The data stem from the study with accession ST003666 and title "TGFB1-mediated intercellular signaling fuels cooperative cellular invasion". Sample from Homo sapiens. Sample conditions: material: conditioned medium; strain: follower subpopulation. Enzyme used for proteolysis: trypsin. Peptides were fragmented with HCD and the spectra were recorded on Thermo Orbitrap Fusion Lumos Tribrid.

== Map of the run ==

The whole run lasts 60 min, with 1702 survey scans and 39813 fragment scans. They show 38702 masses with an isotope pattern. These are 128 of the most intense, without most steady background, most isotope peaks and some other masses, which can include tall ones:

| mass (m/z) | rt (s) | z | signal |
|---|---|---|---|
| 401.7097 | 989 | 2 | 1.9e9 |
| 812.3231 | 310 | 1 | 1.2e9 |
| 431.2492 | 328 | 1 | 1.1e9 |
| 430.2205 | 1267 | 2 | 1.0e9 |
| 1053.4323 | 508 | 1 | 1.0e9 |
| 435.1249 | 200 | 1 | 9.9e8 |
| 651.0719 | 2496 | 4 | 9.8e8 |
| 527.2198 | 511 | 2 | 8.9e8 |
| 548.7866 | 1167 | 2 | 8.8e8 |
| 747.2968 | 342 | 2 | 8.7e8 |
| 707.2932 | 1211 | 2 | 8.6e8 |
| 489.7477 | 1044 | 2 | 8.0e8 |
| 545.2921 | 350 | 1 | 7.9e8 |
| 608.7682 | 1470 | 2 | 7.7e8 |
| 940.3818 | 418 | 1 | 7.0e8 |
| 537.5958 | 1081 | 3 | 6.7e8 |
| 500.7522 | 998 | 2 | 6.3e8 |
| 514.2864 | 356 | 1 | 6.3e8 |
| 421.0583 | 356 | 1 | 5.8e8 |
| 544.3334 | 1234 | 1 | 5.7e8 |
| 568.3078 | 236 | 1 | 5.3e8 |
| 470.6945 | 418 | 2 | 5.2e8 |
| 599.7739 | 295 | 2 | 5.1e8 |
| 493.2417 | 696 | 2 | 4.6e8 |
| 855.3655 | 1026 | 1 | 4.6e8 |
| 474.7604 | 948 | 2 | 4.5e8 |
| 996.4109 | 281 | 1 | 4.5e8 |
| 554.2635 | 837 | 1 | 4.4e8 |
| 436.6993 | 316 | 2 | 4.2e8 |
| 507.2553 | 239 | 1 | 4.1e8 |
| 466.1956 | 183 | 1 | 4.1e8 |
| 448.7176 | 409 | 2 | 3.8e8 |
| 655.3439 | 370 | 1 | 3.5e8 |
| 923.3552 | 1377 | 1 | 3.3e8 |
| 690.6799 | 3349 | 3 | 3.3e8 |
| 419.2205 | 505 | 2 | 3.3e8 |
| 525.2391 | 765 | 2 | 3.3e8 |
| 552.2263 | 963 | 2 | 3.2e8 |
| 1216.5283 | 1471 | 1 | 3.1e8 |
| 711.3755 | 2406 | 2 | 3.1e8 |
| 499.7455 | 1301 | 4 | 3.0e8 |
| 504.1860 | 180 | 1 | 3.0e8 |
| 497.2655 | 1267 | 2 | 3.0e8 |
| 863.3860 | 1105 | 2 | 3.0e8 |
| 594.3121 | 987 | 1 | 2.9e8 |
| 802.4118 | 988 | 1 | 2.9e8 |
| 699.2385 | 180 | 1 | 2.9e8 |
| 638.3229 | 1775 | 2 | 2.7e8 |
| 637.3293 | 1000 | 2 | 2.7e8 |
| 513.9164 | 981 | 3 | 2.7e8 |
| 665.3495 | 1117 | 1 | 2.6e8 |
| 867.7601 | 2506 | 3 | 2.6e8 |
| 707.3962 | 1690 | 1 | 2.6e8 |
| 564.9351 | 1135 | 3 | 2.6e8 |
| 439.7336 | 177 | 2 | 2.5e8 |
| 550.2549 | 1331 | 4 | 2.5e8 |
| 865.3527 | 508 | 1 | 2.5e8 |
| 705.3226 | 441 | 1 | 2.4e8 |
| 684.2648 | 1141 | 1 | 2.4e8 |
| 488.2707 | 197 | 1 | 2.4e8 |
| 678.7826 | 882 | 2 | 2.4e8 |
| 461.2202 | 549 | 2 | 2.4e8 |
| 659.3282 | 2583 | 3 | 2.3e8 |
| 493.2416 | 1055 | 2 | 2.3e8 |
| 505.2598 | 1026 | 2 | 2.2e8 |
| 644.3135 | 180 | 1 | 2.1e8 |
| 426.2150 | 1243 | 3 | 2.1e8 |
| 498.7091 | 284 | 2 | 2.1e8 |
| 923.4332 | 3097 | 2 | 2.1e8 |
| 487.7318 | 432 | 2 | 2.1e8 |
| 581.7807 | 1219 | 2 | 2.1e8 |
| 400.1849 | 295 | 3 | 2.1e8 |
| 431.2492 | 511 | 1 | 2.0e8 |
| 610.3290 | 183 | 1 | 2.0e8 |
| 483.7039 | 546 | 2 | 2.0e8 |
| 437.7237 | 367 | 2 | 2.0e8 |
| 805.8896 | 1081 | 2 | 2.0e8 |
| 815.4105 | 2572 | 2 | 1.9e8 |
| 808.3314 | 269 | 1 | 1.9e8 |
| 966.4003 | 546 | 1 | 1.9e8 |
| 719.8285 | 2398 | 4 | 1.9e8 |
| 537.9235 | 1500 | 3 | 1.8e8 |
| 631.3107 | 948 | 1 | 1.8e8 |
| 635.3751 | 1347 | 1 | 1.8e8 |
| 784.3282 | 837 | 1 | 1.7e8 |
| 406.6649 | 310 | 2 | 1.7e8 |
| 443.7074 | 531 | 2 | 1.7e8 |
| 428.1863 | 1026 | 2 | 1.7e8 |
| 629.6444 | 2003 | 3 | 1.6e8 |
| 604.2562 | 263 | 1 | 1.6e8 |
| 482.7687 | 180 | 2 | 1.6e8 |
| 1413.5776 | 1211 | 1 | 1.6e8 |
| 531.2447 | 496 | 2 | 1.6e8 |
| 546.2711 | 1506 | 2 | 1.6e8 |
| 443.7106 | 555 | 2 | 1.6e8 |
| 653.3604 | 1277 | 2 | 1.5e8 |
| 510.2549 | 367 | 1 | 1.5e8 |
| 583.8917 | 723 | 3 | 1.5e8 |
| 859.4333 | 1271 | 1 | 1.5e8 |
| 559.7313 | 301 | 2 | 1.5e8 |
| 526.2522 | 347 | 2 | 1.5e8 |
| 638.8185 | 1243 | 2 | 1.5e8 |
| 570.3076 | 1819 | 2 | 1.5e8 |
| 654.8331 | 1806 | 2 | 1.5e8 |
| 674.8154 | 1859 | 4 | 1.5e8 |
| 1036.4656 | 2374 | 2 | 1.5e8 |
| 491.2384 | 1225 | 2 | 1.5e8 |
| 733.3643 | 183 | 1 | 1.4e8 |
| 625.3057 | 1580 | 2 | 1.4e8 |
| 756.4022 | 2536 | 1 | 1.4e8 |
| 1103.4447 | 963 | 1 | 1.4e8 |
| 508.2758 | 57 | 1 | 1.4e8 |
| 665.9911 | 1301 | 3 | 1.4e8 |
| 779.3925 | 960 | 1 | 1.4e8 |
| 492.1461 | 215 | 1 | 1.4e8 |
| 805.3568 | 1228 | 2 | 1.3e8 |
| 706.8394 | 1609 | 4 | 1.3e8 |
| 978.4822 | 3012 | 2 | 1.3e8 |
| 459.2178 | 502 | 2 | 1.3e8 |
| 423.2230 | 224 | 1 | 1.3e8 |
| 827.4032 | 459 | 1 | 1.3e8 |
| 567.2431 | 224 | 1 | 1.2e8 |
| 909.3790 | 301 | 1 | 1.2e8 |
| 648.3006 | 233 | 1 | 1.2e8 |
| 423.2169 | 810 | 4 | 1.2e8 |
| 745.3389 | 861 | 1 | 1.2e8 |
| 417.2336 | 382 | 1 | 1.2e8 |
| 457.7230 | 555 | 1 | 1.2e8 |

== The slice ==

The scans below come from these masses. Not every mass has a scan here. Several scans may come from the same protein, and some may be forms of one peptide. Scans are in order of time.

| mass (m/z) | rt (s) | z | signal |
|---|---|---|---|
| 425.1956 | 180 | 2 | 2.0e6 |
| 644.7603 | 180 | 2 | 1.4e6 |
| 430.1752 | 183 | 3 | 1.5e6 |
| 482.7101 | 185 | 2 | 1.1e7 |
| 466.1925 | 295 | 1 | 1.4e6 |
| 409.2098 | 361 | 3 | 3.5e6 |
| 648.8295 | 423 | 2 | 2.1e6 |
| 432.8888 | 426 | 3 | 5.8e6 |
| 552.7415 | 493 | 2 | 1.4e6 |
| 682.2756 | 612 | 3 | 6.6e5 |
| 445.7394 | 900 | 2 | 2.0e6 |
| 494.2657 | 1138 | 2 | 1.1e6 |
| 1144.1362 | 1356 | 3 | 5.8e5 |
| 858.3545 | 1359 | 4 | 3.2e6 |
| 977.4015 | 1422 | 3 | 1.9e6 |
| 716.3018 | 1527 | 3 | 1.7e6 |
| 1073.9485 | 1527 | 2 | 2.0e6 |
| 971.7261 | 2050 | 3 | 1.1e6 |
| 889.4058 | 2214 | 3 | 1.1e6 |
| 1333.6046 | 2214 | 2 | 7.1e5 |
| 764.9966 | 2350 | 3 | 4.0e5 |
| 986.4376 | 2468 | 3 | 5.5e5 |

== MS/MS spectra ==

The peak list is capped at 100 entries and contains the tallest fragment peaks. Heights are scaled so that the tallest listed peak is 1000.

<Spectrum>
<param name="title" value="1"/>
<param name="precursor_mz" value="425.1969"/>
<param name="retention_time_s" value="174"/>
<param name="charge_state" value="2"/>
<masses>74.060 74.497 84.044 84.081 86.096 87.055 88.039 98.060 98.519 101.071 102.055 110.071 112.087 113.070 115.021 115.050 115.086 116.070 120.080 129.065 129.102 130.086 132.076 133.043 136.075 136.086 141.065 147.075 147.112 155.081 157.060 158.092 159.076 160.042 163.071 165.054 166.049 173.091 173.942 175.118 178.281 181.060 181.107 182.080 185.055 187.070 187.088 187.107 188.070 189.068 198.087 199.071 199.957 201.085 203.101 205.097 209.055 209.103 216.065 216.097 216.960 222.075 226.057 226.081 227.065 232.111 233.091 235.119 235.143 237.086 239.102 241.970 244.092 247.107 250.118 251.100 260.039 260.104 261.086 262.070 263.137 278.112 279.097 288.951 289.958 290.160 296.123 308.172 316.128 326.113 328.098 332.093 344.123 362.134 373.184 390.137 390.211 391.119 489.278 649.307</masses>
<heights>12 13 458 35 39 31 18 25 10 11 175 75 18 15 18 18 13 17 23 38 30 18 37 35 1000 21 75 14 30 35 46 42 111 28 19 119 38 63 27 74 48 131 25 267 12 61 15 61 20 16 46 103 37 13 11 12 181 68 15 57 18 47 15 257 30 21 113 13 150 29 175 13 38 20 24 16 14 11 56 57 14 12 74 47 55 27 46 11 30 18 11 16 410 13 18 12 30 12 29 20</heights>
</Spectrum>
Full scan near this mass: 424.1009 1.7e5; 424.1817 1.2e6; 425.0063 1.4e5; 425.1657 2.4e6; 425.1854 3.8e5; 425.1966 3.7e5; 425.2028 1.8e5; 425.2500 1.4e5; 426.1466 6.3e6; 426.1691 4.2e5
Identified fragments:
84.04 E-H2O immonium
102.06 E immonium
175.12 y1
173.09 a2
158.09 y1-NH3
133.04 C(cam) immonium
87.06 N immonium
390.21 y3
489.28 y4
649.31 y5
373.18 y3-NH3
112.09 R-NH3 immonium
201.09 b2
74.06 T immonium
Best hit: AEC[+57.0215]VNTR (confidence 0.30)
Source protein: Latent-transforming growth factor beta-binding protein 2 (LTBP2, Q14767), if the peptide is right

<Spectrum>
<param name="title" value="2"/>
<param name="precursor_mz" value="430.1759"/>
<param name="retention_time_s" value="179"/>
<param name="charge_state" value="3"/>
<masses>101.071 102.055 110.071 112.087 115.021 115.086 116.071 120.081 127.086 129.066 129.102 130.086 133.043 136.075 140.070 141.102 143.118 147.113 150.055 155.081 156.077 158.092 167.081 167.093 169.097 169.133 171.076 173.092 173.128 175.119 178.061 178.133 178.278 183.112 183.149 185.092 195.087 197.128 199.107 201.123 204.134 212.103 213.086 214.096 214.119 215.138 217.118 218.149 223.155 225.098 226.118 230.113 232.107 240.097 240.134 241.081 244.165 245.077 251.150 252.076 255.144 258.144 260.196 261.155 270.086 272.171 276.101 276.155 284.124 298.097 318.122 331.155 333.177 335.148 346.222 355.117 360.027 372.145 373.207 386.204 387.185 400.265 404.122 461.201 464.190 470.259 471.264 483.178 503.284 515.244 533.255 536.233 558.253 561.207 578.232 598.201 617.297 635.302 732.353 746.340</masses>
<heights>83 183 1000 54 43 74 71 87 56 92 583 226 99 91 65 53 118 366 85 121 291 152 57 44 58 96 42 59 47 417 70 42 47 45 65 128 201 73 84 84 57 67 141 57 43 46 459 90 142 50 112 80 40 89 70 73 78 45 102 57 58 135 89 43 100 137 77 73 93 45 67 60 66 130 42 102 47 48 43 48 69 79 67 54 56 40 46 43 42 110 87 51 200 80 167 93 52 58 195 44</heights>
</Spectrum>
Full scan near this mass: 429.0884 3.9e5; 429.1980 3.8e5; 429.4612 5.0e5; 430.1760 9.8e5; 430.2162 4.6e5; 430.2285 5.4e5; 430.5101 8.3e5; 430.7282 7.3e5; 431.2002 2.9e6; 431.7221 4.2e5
Identified fragments:
110.07 H immonium
175.12 y1
195.09 b2
102.06 E immonium
578.23 y4
158.09 y1-NH3
335.15 y2
355.12 b3
133.04 C(cam) immonium
598.20 b5
101.07 Q immonium
561.21 y4-NH3
178.06 b3^2+
404.12 internal C[+57.0215]QD
318.12 y2-NH3
464.19 y3
112.09 R-NH3 immonium
167.09 a2
483.18 b4
Best hit: GHC[+57.0215]QDINEC[+57.0215]R (confidence 0.99)
Source protein: Latent-transforming growth factor beta-binding protein 2 (LTBP2, Q14767)

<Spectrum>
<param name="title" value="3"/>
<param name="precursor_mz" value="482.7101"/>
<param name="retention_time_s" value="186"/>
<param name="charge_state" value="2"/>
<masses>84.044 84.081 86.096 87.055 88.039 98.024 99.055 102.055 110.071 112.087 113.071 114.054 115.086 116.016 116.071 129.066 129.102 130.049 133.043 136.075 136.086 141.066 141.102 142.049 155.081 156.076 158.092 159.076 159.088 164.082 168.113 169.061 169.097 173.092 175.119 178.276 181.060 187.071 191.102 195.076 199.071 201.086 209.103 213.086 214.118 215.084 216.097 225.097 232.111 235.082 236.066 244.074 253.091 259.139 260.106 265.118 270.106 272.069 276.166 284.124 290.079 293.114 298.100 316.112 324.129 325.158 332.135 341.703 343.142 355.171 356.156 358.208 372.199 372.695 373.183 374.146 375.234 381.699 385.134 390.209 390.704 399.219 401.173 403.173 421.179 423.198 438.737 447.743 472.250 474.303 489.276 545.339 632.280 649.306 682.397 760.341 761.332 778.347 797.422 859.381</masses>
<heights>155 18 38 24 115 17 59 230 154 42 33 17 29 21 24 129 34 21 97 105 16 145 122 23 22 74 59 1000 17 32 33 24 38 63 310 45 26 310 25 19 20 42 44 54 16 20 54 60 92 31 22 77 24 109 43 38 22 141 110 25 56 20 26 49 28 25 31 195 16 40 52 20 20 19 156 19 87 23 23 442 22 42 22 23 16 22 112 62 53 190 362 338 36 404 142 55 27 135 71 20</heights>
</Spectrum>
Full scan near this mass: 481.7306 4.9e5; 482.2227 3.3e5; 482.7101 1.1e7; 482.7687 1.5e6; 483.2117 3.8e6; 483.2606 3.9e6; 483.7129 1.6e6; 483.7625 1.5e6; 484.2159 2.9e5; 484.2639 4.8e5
Identified fragments:
159.08 a2
390.21 y3
649.31 y5
489.28 y4
175.12 y1
187.07 b2
102.06 E immonium
373.18 y3-NH3
84.04 E-H2O immonium
272.07 internal EC[+57.0215]-H2O
778.35 y6
88.04 a1
276.17 y2
259.14 y2-NH3
133.04 C(cam) immonium
232.11 internal C[+57.0215]V-CO
173.09 internal AE-CO
158.09 y1-NH3
290.08 internal EC[+57.0215]
760.34 y6-H2O
216.10 internal NT
472.25 y4-NH3
316.11 b3
260.11 internal C[+57.0215]V
112.09 R-NH3 immonium
201.09 internal AE
632.28 y5-NH3
298.10 b3-H2O
325.16 y5^2+
87.06 N immonium
169.06 b2-H2O
372.20 y3-H2O
374.15 internal C[+57.0215]VN
214.12 internal VN
Best hit: DAEC[+57.0215]VNTR (confidence 0.99)
Source protein: Latent-transforming growth factor beta-binding protein 2 (LTBP2, Q14767)
Probable second peptide in the scan: APNHAVVTR (2+), giving b2 169.10, y3 375.23, y4 474.30, y5 545.34, y6 682.40

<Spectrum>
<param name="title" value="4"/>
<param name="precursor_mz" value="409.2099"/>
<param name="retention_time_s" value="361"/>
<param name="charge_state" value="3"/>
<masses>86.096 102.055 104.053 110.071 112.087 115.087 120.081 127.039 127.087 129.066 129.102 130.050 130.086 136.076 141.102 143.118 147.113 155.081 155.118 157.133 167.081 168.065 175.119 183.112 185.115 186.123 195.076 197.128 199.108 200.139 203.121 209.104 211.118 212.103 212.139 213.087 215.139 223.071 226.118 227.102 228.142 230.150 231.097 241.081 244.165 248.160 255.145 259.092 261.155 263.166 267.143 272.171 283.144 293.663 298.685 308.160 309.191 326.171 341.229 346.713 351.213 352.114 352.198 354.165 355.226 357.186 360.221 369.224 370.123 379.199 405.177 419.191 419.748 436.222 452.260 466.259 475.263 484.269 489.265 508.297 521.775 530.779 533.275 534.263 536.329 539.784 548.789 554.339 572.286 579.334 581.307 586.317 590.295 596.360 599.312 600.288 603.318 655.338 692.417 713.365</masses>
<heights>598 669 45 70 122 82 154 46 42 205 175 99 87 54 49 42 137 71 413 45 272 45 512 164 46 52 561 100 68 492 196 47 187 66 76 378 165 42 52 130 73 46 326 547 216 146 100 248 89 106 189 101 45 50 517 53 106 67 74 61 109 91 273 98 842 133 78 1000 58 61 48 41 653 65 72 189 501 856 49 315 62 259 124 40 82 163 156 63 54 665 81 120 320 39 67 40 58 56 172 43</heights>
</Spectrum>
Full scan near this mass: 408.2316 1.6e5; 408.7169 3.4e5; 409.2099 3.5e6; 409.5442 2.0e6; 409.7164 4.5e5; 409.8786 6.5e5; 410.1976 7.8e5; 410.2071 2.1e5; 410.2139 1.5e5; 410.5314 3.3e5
Identified fragments:
369.22 y3
484.27 y8^2+
355.23 y6^2+
102.06 a1
579.33 y5-NH3
419.75 y7^2+
86.10 L/I immonium
241.08 b2-H2O
298.69 y5^2+
175.12 y1
475.26 y8-H2O^2+
231.10 a2
508.30 y4-NH3
352.20 y3-NH3
259.09 b2
692.42 y6-NH3
539.78 y9-H2O^2+
548.79 y9^2+
112.09 R-NH3 immonium
351.21 y3-H2O
263.17 y4^2+
272.17 y2
255.15 y2-NH3
341.23 internal LAR
346.71 y6-NH3^2+
370.12 b3-H2O
185.12 y3^2+
596.36 y5
Best hit: EEEELARPPR (confidence 0.99)
Source protein: Latent-transforming growth factor beta-binding protein 2 (LTBP2, Q14767)

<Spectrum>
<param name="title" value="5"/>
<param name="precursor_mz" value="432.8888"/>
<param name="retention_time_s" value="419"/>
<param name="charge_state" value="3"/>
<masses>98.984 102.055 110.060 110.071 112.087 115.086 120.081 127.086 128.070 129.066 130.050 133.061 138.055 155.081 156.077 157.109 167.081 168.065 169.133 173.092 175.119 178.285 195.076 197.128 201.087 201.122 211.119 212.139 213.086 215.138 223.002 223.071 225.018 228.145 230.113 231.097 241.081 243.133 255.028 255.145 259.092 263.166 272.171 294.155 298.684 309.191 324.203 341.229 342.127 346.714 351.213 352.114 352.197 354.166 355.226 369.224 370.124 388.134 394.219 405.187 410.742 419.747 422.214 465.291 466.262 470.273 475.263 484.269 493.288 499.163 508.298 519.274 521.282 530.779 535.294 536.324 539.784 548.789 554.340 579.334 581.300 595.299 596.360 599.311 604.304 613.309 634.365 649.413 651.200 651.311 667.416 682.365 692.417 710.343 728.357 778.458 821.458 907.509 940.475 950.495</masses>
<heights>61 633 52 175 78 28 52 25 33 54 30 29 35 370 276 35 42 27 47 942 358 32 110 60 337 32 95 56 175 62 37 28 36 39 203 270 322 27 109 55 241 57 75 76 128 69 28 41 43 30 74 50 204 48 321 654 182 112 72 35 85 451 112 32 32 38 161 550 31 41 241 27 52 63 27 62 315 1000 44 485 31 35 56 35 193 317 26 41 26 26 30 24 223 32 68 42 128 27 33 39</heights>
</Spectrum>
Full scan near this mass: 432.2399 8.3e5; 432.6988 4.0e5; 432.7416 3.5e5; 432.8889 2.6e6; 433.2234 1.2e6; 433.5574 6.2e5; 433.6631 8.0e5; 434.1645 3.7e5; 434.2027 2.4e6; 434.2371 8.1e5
Relative to scan 4, this peptide measures about 71.04 Da heavier. Recurring here: scan 4's y3, y4^2+, y5, y5^2+, y6^2+, y7^2+, y8^2+ and y9^2+.
Identified fragments:
548.79 y9^2+
173.09 a2
369.22 y3
102.06 E immonium
484.27 y8^2+
579.33 y5-NH3
419.75 y7^2+
175.12 y1
201.09 b2
241.08 internal EE-H2O
355.23 y6^2+
613.31 y10^2+
539.78 y9-H2O^2+
231.10 internal EE-CO
508.30 y4-NH3
259.09 internal EE
692.42 y6-NH3
352.20 y3-NH3
604.30 y10-H2O^2+
370.12 internal EEE-H2O
475.26 y8-H2O^2+
298.68 y5^2+
821.46 y7-NH3
388.13 internal EEE
410.74 y7-H2O^2+
112.09 R-NH3 immonium
272.17 y2
351.21 y3-H2O
215.14 internal EL-CO
263.17 y4^2+
596.36 y5
255.15 y2-NH3
341.23 internal LAR
228.15 internal AR
950.50 y8-NH3
470.27 internal ELAR
157.11 y1-H2O
346.71 y6-NH3^2+
243.13 internal EL
Best hit: AEEEELARPPR (confidence 0.99)
Source protein: Latent-transforming growth factor beta-binding protein 2 (LTBP2, Q14767)

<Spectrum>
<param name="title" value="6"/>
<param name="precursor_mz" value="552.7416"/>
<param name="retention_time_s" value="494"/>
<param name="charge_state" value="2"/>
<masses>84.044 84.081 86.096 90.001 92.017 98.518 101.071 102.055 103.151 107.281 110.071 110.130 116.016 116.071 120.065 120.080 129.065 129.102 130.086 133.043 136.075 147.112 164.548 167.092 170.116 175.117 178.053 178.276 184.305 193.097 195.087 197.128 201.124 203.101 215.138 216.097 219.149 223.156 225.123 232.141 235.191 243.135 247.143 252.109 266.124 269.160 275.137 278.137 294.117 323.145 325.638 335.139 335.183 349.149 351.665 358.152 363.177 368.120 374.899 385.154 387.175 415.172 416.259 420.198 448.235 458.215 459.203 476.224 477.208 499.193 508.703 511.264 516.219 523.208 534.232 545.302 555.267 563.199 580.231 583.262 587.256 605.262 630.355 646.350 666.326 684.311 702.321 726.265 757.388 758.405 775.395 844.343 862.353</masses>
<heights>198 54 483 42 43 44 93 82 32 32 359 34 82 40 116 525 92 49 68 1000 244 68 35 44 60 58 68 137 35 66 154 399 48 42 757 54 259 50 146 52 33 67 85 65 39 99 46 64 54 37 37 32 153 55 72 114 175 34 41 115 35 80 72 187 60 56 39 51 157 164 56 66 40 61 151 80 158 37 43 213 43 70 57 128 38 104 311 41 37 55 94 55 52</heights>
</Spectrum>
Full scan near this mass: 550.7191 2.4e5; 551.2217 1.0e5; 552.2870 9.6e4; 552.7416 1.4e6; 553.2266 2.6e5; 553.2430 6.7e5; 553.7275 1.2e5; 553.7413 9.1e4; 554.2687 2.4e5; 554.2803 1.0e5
Identified fragments:
133.04 C(cam) immonium
215.14 a2
86.10 L/I immonium
110.07 H immonium
702.32 y7
136.08 Y immonium
583.26 internal PAGHGY
84.04 E-H2O immonium
420.20 internal PAGHG
363.18 internal PAGH
477.21 y4
534.23 y5
225.12 b2-H2O
120.07 y1
385.15 b3-H2O
358.15 internal HGY
684.31 y7-H2O
102.06 a1
415.17 internal GHGY
351.67 y7^2+
605.26 y6
243.14 b2
252.11 internal GHG
844.34 y8-H2O
862.35 y8
587.26 y6-H2O
516.22 y5-H2O
459.20 y4-H2O
266.12 internal AGH
323.15 internal AGHG
Best hit: EIC[+57.0215]PAGHGYT (confidence 0.99)
Source protein: Latent-transforming growth factor beta-binding protein 2 (LTBP2, Q14767)

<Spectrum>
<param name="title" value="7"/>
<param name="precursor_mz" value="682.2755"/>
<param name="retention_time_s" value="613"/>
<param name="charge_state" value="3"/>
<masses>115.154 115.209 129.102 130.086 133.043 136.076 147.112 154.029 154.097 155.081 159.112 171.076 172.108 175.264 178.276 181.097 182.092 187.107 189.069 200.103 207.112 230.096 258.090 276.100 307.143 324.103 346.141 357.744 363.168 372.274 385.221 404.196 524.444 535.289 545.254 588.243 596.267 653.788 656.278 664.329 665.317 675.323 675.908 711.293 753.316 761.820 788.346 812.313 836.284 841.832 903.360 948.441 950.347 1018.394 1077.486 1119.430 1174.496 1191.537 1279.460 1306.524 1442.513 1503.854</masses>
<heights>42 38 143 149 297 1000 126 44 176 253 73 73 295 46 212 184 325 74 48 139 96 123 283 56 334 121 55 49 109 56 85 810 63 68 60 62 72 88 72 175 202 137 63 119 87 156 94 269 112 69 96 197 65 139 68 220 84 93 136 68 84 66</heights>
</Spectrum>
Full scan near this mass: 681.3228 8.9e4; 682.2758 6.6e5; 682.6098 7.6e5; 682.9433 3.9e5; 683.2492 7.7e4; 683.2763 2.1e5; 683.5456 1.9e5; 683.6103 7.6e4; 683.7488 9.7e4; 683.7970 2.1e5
Identified fragments:
136.08 Y immonium
404.20 y3
307.14 y2
182.09 b2-H2O
133.04 C(cam) immonium
172.11 a2
258.09 internal PC[+57.0215]
812.31 b13-H2O^2+
948.44 y7
761.82 y12^2+
130.09 y1-NH3
129.10 y1-H2O
200.10 b2
675.32 y5
147.11 y1
230.10 internal PC[+57.0215]-CO
324.10 internal YC[+57.0215]
711.29 y11^2+
836.28 b7-H2O
363.17 b3
1191.54 y9
653.79 y10^2+
753.32 y12-NH3^2+
385.22 internal LRD
1174.50 y9-NH3
596.27 y9^2+
841.83 y13^2+
1077.49 y8
950.35 b8-H2O
545.25 internal C[+57.0215]LRD
346.14 b3-NH3
Best hit: QAYC[+57.0215]TDDNEC[+57.0215]LRDPC[+57.0215]K (confidence 0.99)
Source protein: Latent-transforming growth factor beta-binding protein 2 (LTBP2, Q14767)

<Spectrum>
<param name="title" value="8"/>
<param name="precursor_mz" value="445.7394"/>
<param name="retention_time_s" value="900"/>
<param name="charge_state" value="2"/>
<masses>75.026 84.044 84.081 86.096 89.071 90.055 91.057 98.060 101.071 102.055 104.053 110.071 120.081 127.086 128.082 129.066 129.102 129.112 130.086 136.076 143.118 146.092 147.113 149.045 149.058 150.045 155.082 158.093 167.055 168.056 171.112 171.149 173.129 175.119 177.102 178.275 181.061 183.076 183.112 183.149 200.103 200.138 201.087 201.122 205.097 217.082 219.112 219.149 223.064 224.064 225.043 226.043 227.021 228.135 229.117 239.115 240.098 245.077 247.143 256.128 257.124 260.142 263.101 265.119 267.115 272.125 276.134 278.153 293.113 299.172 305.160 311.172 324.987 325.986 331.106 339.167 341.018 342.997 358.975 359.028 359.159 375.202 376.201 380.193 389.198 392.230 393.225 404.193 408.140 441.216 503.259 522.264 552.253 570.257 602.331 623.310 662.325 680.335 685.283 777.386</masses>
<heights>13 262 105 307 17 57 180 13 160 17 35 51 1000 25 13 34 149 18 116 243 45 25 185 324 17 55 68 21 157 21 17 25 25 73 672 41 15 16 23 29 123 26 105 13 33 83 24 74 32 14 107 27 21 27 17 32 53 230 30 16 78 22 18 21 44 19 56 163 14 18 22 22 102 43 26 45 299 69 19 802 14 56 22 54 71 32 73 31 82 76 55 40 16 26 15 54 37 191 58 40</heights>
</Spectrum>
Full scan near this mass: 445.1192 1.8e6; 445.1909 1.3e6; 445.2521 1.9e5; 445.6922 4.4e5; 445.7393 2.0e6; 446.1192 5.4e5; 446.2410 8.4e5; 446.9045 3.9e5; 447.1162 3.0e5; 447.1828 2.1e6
Identified fragments:
120.08 F immonium
86.10 L/I immonium
84.04 E-H2O immonium
680.34 y6
393.23 y3
175.12 y1
389.20 y7^2+
623.31 y5
380.19 y7-H2O^2+
777.39 y7
522.26 y4
662.33 y6-H2O
183.15 a2
305.16 y2-NH3
376.20 y3-NH3
158.09 y1-NH3
129.11 R immonium
102.06 E immonium
256.13 internal PGT
Best hit: LPGTEAFR (confidence 0.90)
Source protein: Latent-transforming growth factor beta-binding protein 2 (LTBP2, Q14767)

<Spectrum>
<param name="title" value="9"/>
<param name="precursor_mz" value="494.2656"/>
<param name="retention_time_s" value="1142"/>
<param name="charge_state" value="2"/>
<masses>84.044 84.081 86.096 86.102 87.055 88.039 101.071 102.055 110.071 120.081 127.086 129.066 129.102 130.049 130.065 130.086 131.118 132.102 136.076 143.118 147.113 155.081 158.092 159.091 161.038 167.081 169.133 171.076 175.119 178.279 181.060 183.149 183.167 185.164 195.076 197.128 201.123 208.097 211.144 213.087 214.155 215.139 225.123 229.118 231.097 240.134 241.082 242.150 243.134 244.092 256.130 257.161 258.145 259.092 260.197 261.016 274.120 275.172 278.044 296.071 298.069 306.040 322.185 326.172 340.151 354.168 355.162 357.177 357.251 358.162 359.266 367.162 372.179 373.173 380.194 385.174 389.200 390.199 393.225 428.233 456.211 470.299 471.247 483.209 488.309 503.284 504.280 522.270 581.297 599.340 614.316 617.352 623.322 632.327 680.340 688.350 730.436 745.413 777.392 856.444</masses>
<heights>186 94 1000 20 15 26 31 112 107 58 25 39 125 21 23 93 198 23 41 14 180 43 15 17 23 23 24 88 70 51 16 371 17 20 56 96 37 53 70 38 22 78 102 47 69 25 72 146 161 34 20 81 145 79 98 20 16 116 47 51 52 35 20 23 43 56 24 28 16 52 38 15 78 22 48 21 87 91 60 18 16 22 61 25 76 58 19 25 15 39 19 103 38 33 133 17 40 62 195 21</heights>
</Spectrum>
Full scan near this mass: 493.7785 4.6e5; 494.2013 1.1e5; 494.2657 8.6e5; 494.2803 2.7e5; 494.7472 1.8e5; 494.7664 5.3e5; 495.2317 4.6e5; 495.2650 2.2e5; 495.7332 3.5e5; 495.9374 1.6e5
Against scan 8, this peptide measures about 97.05 Da heavier. The peaks in common include scan 8's y1, y3, y4, y5, y6, y7 and y7^2+.
Identified fragments:
86.10 L/I immonium
183.15 a2
777.39 y7
84.04 E-H2O immonium
680.34 y6
102.06 E immonium
389.20 y7^2+
211.14 b2
175.12 y1
393.23 y3
120.08 F immonium
380.19 y7-H2O^2+
623.32 y5
522.27 y4
385.17 internal PGTE
256.13 internal PGT
322.19 y2
456.21 internal PGTEA
158.09 y1-NH3
Best hit: PLPGTEAFR (confidence 0.95)
Source protein: Latent-transforming growth factor beta-binding protein 2 (LTBP2, Q14767)

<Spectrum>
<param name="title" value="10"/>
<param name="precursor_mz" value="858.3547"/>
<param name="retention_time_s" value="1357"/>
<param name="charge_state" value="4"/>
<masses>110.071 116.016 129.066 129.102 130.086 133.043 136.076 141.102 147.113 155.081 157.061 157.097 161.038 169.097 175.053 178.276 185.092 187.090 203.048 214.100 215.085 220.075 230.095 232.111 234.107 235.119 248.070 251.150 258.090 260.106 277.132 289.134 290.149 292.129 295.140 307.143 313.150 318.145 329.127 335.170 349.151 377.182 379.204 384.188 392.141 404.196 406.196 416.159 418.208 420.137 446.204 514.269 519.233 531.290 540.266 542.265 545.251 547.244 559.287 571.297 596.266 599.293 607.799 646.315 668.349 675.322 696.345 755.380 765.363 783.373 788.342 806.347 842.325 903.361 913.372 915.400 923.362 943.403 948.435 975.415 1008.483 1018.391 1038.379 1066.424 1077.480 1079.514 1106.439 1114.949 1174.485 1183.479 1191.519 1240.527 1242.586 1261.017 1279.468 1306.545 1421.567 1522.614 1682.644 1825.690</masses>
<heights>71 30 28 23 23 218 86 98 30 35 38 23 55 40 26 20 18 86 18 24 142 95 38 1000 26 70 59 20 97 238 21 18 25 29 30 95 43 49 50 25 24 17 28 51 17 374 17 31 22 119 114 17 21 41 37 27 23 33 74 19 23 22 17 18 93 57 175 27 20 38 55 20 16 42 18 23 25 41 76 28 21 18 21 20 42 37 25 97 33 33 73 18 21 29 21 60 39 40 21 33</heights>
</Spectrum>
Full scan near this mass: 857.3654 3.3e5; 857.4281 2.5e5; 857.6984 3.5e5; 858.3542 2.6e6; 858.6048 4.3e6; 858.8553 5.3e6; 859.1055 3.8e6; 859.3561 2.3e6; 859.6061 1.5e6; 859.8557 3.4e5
Relative to scan 7, this peptide measures about 1385.59 Da heavier. The peaks in common include scan 7's y1, y2, y3, y5, y7, y8, y9 and y9^2+.
Identified fragments:
232.11 a2
404.20 y3
260.11 b2
133.04 a1
696.35 internal PGYQLH
420.14 b3
446.20 internal PGYQ
258.09 internal PC[+57.0215]
1114.95 y18^2+
220.08 internal C[+57.0215]S-CO
307.14 y2
136.08 Y immonium
948.44 y7
559.29 internal PGYQL
1191.52 y9
110.07 H immonium
235.12 internal HP
1306.55 y10
248.07 internal C[+57.0215]S
675.32 y5
384.19 internal PSQA
318.15 internal PGY
313.15 internal PSQ
1077.48 y8
1522.61 y12
1421.57 y11
230.10 internal PC[+57.0215]-CO
155.08 internal PG
1174.49 y9-NH3
1183.48 y19^2+
147.11 y1
295.14 internal PSQ-H2O
292.13 internal YQ
975.42 y24^3+
1106.44 y18-NH3^2+
923.36 y14^2+
349.15 internal GYQ
130.09 y1-NH3
596.27 y9^2+
157.10 internal SP-CO
545.25 internal C[+57.0215]LRD
129.10 y1-H2O
1682.64 y13
251.15 internal LH
1066.42 y17^2+
289.13 y2-H2O
185.09 internal SP
392.14 a3
Best hit: C[+57.0215]VC[+57.0215]SPGYQLHPSQAYC[+57.0215]TDDNEC[+57.0215]LRDPC[+57.0215]K (confidence 0.99)
Source protein: Latent-transforming growth factor beta-binding protein 2 (LTBP2, Q14767)

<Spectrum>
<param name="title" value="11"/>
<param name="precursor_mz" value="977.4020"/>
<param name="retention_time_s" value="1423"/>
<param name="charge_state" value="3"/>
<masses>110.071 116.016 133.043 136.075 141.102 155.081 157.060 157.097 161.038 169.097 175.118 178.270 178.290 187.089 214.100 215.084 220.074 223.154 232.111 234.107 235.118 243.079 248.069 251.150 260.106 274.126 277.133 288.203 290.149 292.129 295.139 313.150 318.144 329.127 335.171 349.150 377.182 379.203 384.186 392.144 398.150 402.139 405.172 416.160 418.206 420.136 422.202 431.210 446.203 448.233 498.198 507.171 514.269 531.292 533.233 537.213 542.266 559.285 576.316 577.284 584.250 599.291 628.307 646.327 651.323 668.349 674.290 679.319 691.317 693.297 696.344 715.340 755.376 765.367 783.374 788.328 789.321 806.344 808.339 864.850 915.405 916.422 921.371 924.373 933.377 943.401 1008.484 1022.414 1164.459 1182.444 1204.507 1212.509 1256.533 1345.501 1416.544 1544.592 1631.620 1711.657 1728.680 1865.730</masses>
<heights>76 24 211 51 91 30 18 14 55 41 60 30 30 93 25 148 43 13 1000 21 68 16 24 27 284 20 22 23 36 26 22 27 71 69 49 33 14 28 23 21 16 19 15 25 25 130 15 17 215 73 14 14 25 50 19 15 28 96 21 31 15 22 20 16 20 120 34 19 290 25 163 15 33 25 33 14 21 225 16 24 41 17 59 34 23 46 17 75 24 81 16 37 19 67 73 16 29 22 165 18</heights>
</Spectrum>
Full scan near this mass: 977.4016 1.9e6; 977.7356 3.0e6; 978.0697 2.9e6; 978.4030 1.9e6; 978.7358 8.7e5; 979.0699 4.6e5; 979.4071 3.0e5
Against scan 10, the neutral mass is about 500.21 Da lighter. The peaks in common include that scan's b2 and b3. Moved by the same mass: that scan's y5 to 175.12 (y1 here), y7 to 448.23 (y3 here), y8 to 577.28 (y4 here), y9 to 691.32 (y5 here), y10 to 806.34 (y6 here).
Identified fragments:
232.11 a2
691.32 y5
260.11 b2
806.34 y6
446.20 internal PGYQ
133.04 a1
1728.68 y14
696.34 internal PGYQLH
420.14 b3
559.29 internal PGYQL
1182.44 y9
110.07 H immonium
1022.41 y8
448.23 y3
1416.54 y11
318.14 internal PGY
235.12 internal HP
1345.50 y10
175.12 y1
921.37 y7
136.08 Y immonium
220.07 internal C[+57.0215]S-CO
1212.51 y20^2+
674.29 y5-NH3
924.37 y15-H2O^2+
349.15 internal GYQ
577.28 y4
155.08 internal PG
1631.62 y13
313.15 internal PSQ
251.15 internal LH
292.13 internal YQ
248.07 internal C[+57.0215]S
864.85 y14^2+
933.38 y15^2+
288.20 y2
384.19 internal PSQA
295.14 internal PSQ-H2O
1711.66 y14-NH3
392.14 a3
789.32 y6-NH3
1865.73 y15
431.21 y3-NH3
1544.59 y12
405.17 internal SPGY
788.33 y6-H2O
507.17 b4
223.15 internal LH-CO
Best hit: C[+57.0215]VC[+57.0215]SPGYQLHPSQAYC[+57.0215]TDDNEC[+57.0215]LR (confidence 0.99)
Source protein: Latent-transforming growth factor beta-binding protein 2 (LTBP2, Q14767)

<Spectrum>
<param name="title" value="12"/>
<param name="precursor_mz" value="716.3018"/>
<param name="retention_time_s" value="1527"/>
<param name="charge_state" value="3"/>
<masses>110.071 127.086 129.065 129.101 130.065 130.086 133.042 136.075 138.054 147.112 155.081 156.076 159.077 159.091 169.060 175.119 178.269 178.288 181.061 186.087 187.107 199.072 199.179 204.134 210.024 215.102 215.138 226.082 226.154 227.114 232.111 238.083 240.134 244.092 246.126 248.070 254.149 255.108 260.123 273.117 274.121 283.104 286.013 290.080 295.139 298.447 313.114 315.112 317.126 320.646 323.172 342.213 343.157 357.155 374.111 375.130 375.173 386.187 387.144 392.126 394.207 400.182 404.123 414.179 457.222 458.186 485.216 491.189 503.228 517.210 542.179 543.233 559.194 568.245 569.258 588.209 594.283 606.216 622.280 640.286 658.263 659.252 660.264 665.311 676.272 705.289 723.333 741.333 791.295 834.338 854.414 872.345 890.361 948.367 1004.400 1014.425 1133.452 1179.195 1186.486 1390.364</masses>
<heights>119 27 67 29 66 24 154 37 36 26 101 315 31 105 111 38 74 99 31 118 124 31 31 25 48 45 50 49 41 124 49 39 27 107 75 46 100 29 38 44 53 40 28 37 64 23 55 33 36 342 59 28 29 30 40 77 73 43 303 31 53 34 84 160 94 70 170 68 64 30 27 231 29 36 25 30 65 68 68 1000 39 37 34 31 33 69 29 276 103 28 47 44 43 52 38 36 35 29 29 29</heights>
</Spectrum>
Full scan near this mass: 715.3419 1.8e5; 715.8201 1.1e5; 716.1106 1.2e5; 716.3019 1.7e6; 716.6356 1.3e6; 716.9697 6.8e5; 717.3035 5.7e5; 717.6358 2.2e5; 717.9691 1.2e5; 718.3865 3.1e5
Identified fragments:
640.29 y6
320.65 y6^2+
156.08 y1
387.14 y3
741.33 y7
543.23 y5
485.22 internal PGVC[+57.0215]A
414.18 internal PGVC[+57.0215]
133.04 C(cam) immonium
187.11 internal VD-CO
227.11 y2
110.07 H immonium
186.09 b2
169.06 b2-NH3
244.09 internal NE
791.30 b8
155.08 internal PG
254.15 internal PGV
404.12 internal NEC[+57.0215]
375.13 internal C[+57.0215]VD
246.13 internal C[+57.0215]L-CO
458.19 internal DVNE
313.11 b4-NH3
274.12 internal C[+57.0215]L
215.14 internal LT
226.08 internal NE-H2O
854.41 y8
248.07 internal SC[+57.0215]
215.10 internal VD
872.35 b9-H2O
273.12 b3
890.36 b9
658.26 b7-H2O
1004.40 b10
659.25 b7-NH3
290.08 internal EC[+57.0215]
317.13 internal GVC[+57.0215]
1133.45 b11
676.27 b7
517.21 internal NEC[+57.0215]L
255.11 b3-H2O
559.19 b6-H2O
127.09 internal PG-CO
Best hit: GQSGSC[+57.0215]VDVNEC[+57.0215]LTPGVC[+57.0215]AH (confidence 0.99)
Source protein: Latent-transforming growth factor beta-binding protein 2 (LTBP2, Q14767)

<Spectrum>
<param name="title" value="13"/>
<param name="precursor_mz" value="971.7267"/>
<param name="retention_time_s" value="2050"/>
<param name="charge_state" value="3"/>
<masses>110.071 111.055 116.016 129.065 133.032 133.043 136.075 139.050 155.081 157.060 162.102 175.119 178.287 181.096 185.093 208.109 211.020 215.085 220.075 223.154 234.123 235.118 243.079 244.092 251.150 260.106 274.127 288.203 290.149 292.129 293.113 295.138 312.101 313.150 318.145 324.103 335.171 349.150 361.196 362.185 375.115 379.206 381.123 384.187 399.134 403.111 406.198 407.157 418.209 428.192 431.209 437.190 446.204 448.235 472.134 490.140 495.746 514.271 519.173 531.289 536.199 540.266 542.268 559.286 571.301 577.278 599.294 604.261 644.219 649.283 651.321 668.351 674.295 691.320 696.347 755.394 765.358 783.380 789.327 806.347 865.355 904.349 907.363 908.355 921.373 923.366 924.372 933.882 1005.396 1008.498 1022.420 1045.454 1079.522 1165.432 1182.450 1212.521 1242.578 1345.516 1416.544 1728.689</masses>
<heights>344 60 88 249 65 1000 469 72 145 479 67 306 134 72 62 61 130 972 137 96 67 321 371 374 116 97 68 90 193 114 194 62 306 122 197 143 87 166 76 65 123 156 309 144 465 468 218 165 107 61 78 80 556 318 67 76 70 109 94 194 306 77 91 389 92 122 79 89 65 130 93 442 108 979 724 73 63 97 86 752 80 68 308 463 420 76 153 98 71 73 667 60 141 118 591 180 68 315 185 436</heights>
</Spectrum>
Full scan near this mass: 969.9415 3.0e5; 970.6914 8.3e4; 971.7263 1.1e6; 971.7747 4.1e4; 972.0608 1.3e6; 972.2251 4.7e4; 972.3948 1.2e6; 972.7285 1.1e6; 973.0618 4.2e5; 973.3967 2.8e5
Relative to scan 11, this peptide measures about 17.03 Da lighter. The peaks in common include that scan's y6, y7, y8, y9, y10, y11, y14 and y20^2+. Moved by the same mass: that scan's b2 to 243.08, b3 to 403.11, b4 to 490.14.
Identified fragments:
133.04 C(cam) immonium
691.32 y5
215.09 a2
806.35 y6
696.35 internal PGYQLH
1022.42 y8
1182.45 y9
446.20 internal PGYQ
136.08 Y immonium
403.11 b3
1728.69 y14
921.37 y7
559.29 internal PGYQL
244.09 internal NE
243.08 b2
110.07 H immonium
235.12 internal HP
448.24 y3
1345.52 y10
175.12 y1
318.15 internal PGY
1416.54 y11
1212.52 y20^2+
349.15 internal GYQ
379.21 internal QLH
924.37 y15-H2O^2+
155.08 internal PG
384.19 internal PSQA
324.10 internal YC[+57.0215]
375.12 a3
577.28 y4
313.15 internal PSQ
1165.43 y9-NH3
251.15 internal LH
292.13 internal YQ
674.30 y5-NH3
260.11 internal VC[+57.0215]
223.15 internal LH-CO
288.20 y2
116.02 a1
789.33 y6-NH3
431.21 y3-NH3
490.14 b4
1005.40 y8-NH3
904.35 y7-NH3
472.13 b4-H2O
644.22 b6
185.09 internal SP
295.14 internal PSQ-H2O
Best hit: C[+39.9949]VC[+57.0215]SPGYQLHPSQAYC[+57.0215]TDDNEC[+57.0215]LR (confidence 0.75)
Source protein: Latent-transforming growth factor beta-binding protein 2 (LTBP2, Q14767), if the peptide is right

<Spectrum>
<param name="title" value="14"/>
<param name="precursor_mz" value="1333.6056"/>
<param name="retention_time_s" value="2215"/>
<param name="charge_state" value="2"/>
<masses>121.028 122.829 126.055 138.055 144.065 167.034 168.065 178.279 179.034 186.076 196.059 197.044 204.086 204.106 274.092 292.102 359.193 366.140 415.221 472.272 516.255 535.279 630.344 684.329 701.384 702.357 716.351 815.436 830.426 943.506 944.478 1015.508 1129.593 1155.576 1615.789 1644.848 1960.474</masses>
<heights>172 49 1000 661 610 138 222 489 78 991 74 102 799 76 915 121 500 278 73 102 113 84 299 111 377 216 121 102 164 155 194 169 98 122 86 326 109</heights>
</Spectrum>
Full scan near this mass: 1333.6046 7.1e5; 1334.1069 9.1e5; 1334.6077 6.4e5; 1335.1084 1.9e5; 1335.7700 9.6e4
Identified fragments:
186.08 HexNAc-H2O
274.09 NeuAc-H2O
204.09 HexNAc
138.06 HexNAc fragment
144.07 HexNAc fragment
359.19 y3
701.38 y7
1644.85 Y0
630.34 y6
366.14 HexHexNAc
168.07 HexNAc-2H2O
702.36 b6
944.48 b8
1015.51 b9
830.43 y8
943.51 y9
1155.58 b11-H2O
292.10 NeuAc
684.33 b6-H2O
472.27 y4
815.44 b7
1129.59 y10
415.22 b4
Best hit: VVTDTWLEAGTIPDK and O-linked sugar of composition HexNAc2Hex2NeuAc1 (+1021.360 Da), position not fixed by the fragments (confidence 0.90)
Source protein: Latent-transforming growth factor beta-binding protein 2 (LTBP2, Q14767)

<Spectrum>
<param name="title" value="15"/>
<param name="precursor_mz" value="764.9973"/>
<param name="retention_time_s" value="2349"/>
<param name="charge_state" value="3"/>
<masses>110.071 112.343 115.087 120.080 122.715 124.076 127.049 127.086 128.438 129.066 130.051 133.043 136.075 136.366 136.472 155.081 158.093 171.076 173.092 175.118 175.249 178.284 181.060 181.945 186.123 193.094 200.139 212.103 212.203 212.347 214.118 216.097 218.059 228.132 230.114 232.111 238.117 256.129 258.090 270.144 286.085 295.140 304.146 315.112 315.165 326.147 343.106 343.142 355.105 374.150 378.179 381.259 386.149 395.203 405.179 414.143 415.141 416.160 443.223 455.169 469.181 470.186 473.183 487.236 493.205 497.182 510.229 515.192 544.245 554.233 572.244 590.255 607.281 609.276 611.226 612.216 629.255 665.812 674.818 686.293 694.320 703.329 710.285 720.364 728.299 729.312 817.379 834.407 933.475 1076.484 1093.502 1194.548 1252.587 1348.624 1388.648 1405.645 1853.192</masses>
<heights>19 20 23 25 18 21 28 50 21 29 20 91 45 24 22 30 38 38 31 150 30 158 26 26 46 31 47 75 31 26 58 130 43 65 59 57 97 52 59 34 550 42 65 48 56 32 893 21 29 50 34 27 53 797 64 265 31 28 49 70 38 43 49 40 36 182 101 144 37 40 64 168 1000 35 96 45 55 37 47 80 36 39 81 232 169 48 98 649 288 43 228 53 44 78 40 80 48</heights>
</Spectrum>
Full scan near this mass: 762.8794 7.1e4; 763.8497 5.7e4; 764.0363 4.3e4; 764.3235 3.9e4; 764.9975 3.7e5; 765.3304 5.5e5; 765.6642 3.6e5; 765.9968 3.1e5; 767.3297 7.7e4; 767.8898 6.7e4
Identified fragments:
607.28 y5
343.11 b4
395.20 y3
834.41 y7
286.09 b3
933.48 y8
414.14 b5
720.36 y6
1093.50 y9
497.18 b6-H2O
728.30 b8
590.26 y5-NH3
175.12 y1
515.19 b6
216.10 internal TN
510.23 y4
817.38 y7-NH3
238.12 internal PGT-H2O
611.23 b7-H2O
133.04 C(cam) immonium
710.29 b8-H2O
1405.65 y13
1348.62 y12
212.10 internal GPG
304.15 y5^2+
228.13 internal NL
258.09 a3
230.11 internal GAT
214.12 internal NV
315.17 internal TNV
386.15 a5
1194.55 y10
256.13 internal PGT
374.15 internal NVC[+57.0215]
127.09 internal GP-CO
315.11 a4
674.82 y12^2+
200.14 internal NL-CO
186.12 internal NV-CO
136.08 Y immonium
1076.48 y9-NH3
218.06 internal C[+57.0215]G
295.14 y5-H2O^2+
703.33 y13^2+
158.09 y1-NH3
665.81 y12-H2O^2+
493.21 y4-NH3
694.32 y13-H2O^2+
378.18 y3-NH3
173.09 internal AT
155.08 internal GP
129.07 internal AG
416.16 internal PGTC[+57.0215]
Best hit: C[+39.9949]AAGATNVC[+57.0215]GPGTC[+57.0215]VNLPDGYR (confidence 0.70)
Source protein: Latent-transforming growth factor beta-binding protein 2 (LTBP2, Q14767), if the peptide is right

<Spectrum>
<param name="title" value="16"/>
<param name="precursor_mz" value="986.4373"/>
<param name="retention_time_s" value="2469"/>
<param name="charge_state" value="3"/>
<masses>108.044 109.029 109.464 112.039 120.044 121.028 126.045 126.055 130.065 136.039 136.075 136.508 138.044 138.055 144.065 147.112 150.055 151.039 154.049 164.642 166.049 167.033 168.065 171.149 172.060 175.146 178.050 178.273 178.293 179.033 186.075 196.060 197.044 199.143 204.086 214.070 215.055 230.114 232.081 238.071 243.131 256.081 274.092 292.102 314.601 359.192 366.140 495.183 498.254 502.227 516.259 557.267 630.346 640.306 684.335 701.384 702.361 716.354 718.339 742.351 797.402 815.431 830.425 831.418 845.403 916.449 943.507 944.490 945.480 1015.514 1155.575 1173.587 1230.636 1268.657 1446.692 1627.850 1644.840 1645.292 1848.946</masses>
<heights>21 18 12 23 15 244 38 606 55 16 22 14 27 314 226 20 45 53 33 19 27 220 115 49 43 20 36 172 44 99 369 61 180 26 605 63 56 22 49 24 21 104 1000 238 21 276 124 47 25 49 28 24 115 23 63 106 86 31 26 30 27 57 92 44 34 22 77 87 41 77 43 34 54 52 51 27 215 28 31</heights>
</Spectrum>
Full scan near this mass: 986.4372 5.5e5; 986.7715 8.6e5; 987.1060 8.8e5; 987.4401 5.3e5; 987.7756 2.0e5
Identified fragments:
274.09 NeuAc-H2O
204.09 HexNAc
186.08 HexNAc-H2O
138.06 HexNAc fragment
359.19 y3
292.10 NeuAc
144.07 HexNAc fragment
1644.84 Y0
366.14 HexHexNAc
168.07 HexNAc-2H2O
630.35 y6
701.38 y7
830.43 y8
944.49 b8
1015.51 b9
943.51 y9
684.34 b6-H2O
815.43 b7
1230.64 y11
1268.66 b12-H2O
1446.69 y13
171.15 a2
1155.58 b11-H2O
1173.59 b11
516.26 b5
199.14 b2
498.25 b5-H2O
230.11 internal AGT
147.11 y1
Best hit: VVTDTWLEAGTIPDK plus O-linked sugar of composition HexNAc2Hex2NeuAc2 (+1312.455 Da), site not determined (confidence 0.90)
Source protein: Latent-transforming growth factor beta-binding protein 2 (LTBP2, Q14767)

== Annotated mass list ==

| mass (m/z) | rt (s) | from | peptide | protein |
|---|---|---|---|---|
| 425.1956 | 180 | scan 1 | AEC[+57.0215]VNTR (only a guess) | LTBP2, if the peptide is right |
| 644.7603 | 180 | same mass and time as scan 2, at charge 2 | GHC[+57.0215]QDINEC[+57.0215]R | LTBP2 |
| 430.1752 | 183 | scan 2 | GHC[+57.0215]QDINEC[+57.0215]R | LTBP2 |
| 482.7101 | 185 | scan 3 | DAEC[+57.0215]VNTR | LTBP2 |
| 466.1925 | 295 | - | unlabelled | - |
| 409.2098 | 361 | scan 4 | EEEELARPPR | LTBP2 |
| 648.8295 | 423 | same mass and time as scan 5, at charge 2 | AEEEELARPPR | LTBP2 |
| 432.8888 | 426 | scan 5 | AEEEELARPPR | LTBP2 |
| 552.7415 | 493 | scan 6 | EIC[+57.0215]PAGHGYT | LTBP2 |
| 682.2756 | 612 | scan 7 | QAYC[+57.0215]TDDNEC[+57.0215]LRDPC[+57.0215]K | LTBP2 |
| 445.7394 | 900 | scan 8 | LPGTEAFR | LTBP2 |
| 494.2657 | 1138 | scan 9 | PLPGTEAFR | LTBP2 |
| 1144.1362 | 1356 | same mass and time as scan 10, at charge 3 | C[+57.0215]VC[+57.0215]SPGYQLHPSQAYC[+57.0215]TDDNEC[+57.0215]LRDPC[+57.0215]K | LTBP2 |
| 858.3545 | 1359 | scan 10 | C[+57.0215]VC[+57.0215]SPGYQLHPSQAYC[+57.0215]TDDNEC[+57.0215]LRDPC[+57.0215]K | LTBP2 |
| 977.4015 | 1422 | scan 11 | C[+57.0215]VC[+57.0215]SPGYQLHPSQAYC[+57.0215]TDDNEC[+57.0215]LR | LTBP2 |
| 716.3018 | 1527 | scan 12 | GQSGSC[+57.0215]VDVNEC[+57.0215]LTPGVC[+57.0215]AH | LTBP2 |
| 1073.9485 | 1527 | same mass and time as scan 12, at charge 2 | GQSGSC[+57.0215]VDVNEC[+57.0215]LTPGVC[+57.0215]AH | LTBP2 |
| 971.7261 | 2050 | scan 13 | C[+39.9949]VC[+57.0215]SPGYQLHPSQAYC[+57.0215]TDDNEC[+57.0215]LR (uncertain) | LTBP2, if the peptide is right |
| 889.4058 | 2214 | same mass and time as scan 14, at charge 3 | VVTDTWLEAGTIPDK + O-linked sugar of composition HexNAc2Hex2NeuAc1 (+1021.360 Da) (site open) | LTBP2 |
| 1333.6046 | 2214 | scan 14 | VVTDTWLEAGTIPDK plus O-linked sugar of composition HexNAc2Hex2NeuAc1 (+1021.360 Da), site not determined | LTBP2 |
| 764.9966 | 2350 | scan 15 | C[+39.9949]AAGATNVC[+57.0215]GPGTC[+57.0215]VNLPDGYR (uncertain) | LTBP2, if the peptide is right |
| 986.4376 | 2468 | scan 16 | VVTDTWLEAGTIPDK, carrying O-linked sugar of composition HexNAc2Hex2NeuAc2 (+1312.455 Da) at an undetermined site | LTBP2 |

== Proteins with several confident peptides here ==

- Scans 2, 3, 4, 5, 6, 7, 8, 9, 10, 11, 12, 14 and 16: 12 peptides of Latent-transforming growth factor beta-binding protein 2 (LTBP2, Q14767). These scans cover residues 634-641, 713-731, 744-754, 775-789, 870-897, 966-975 and 1003-1022 of its 1821 residues. Scans 1, 13 and 15 may belong here too.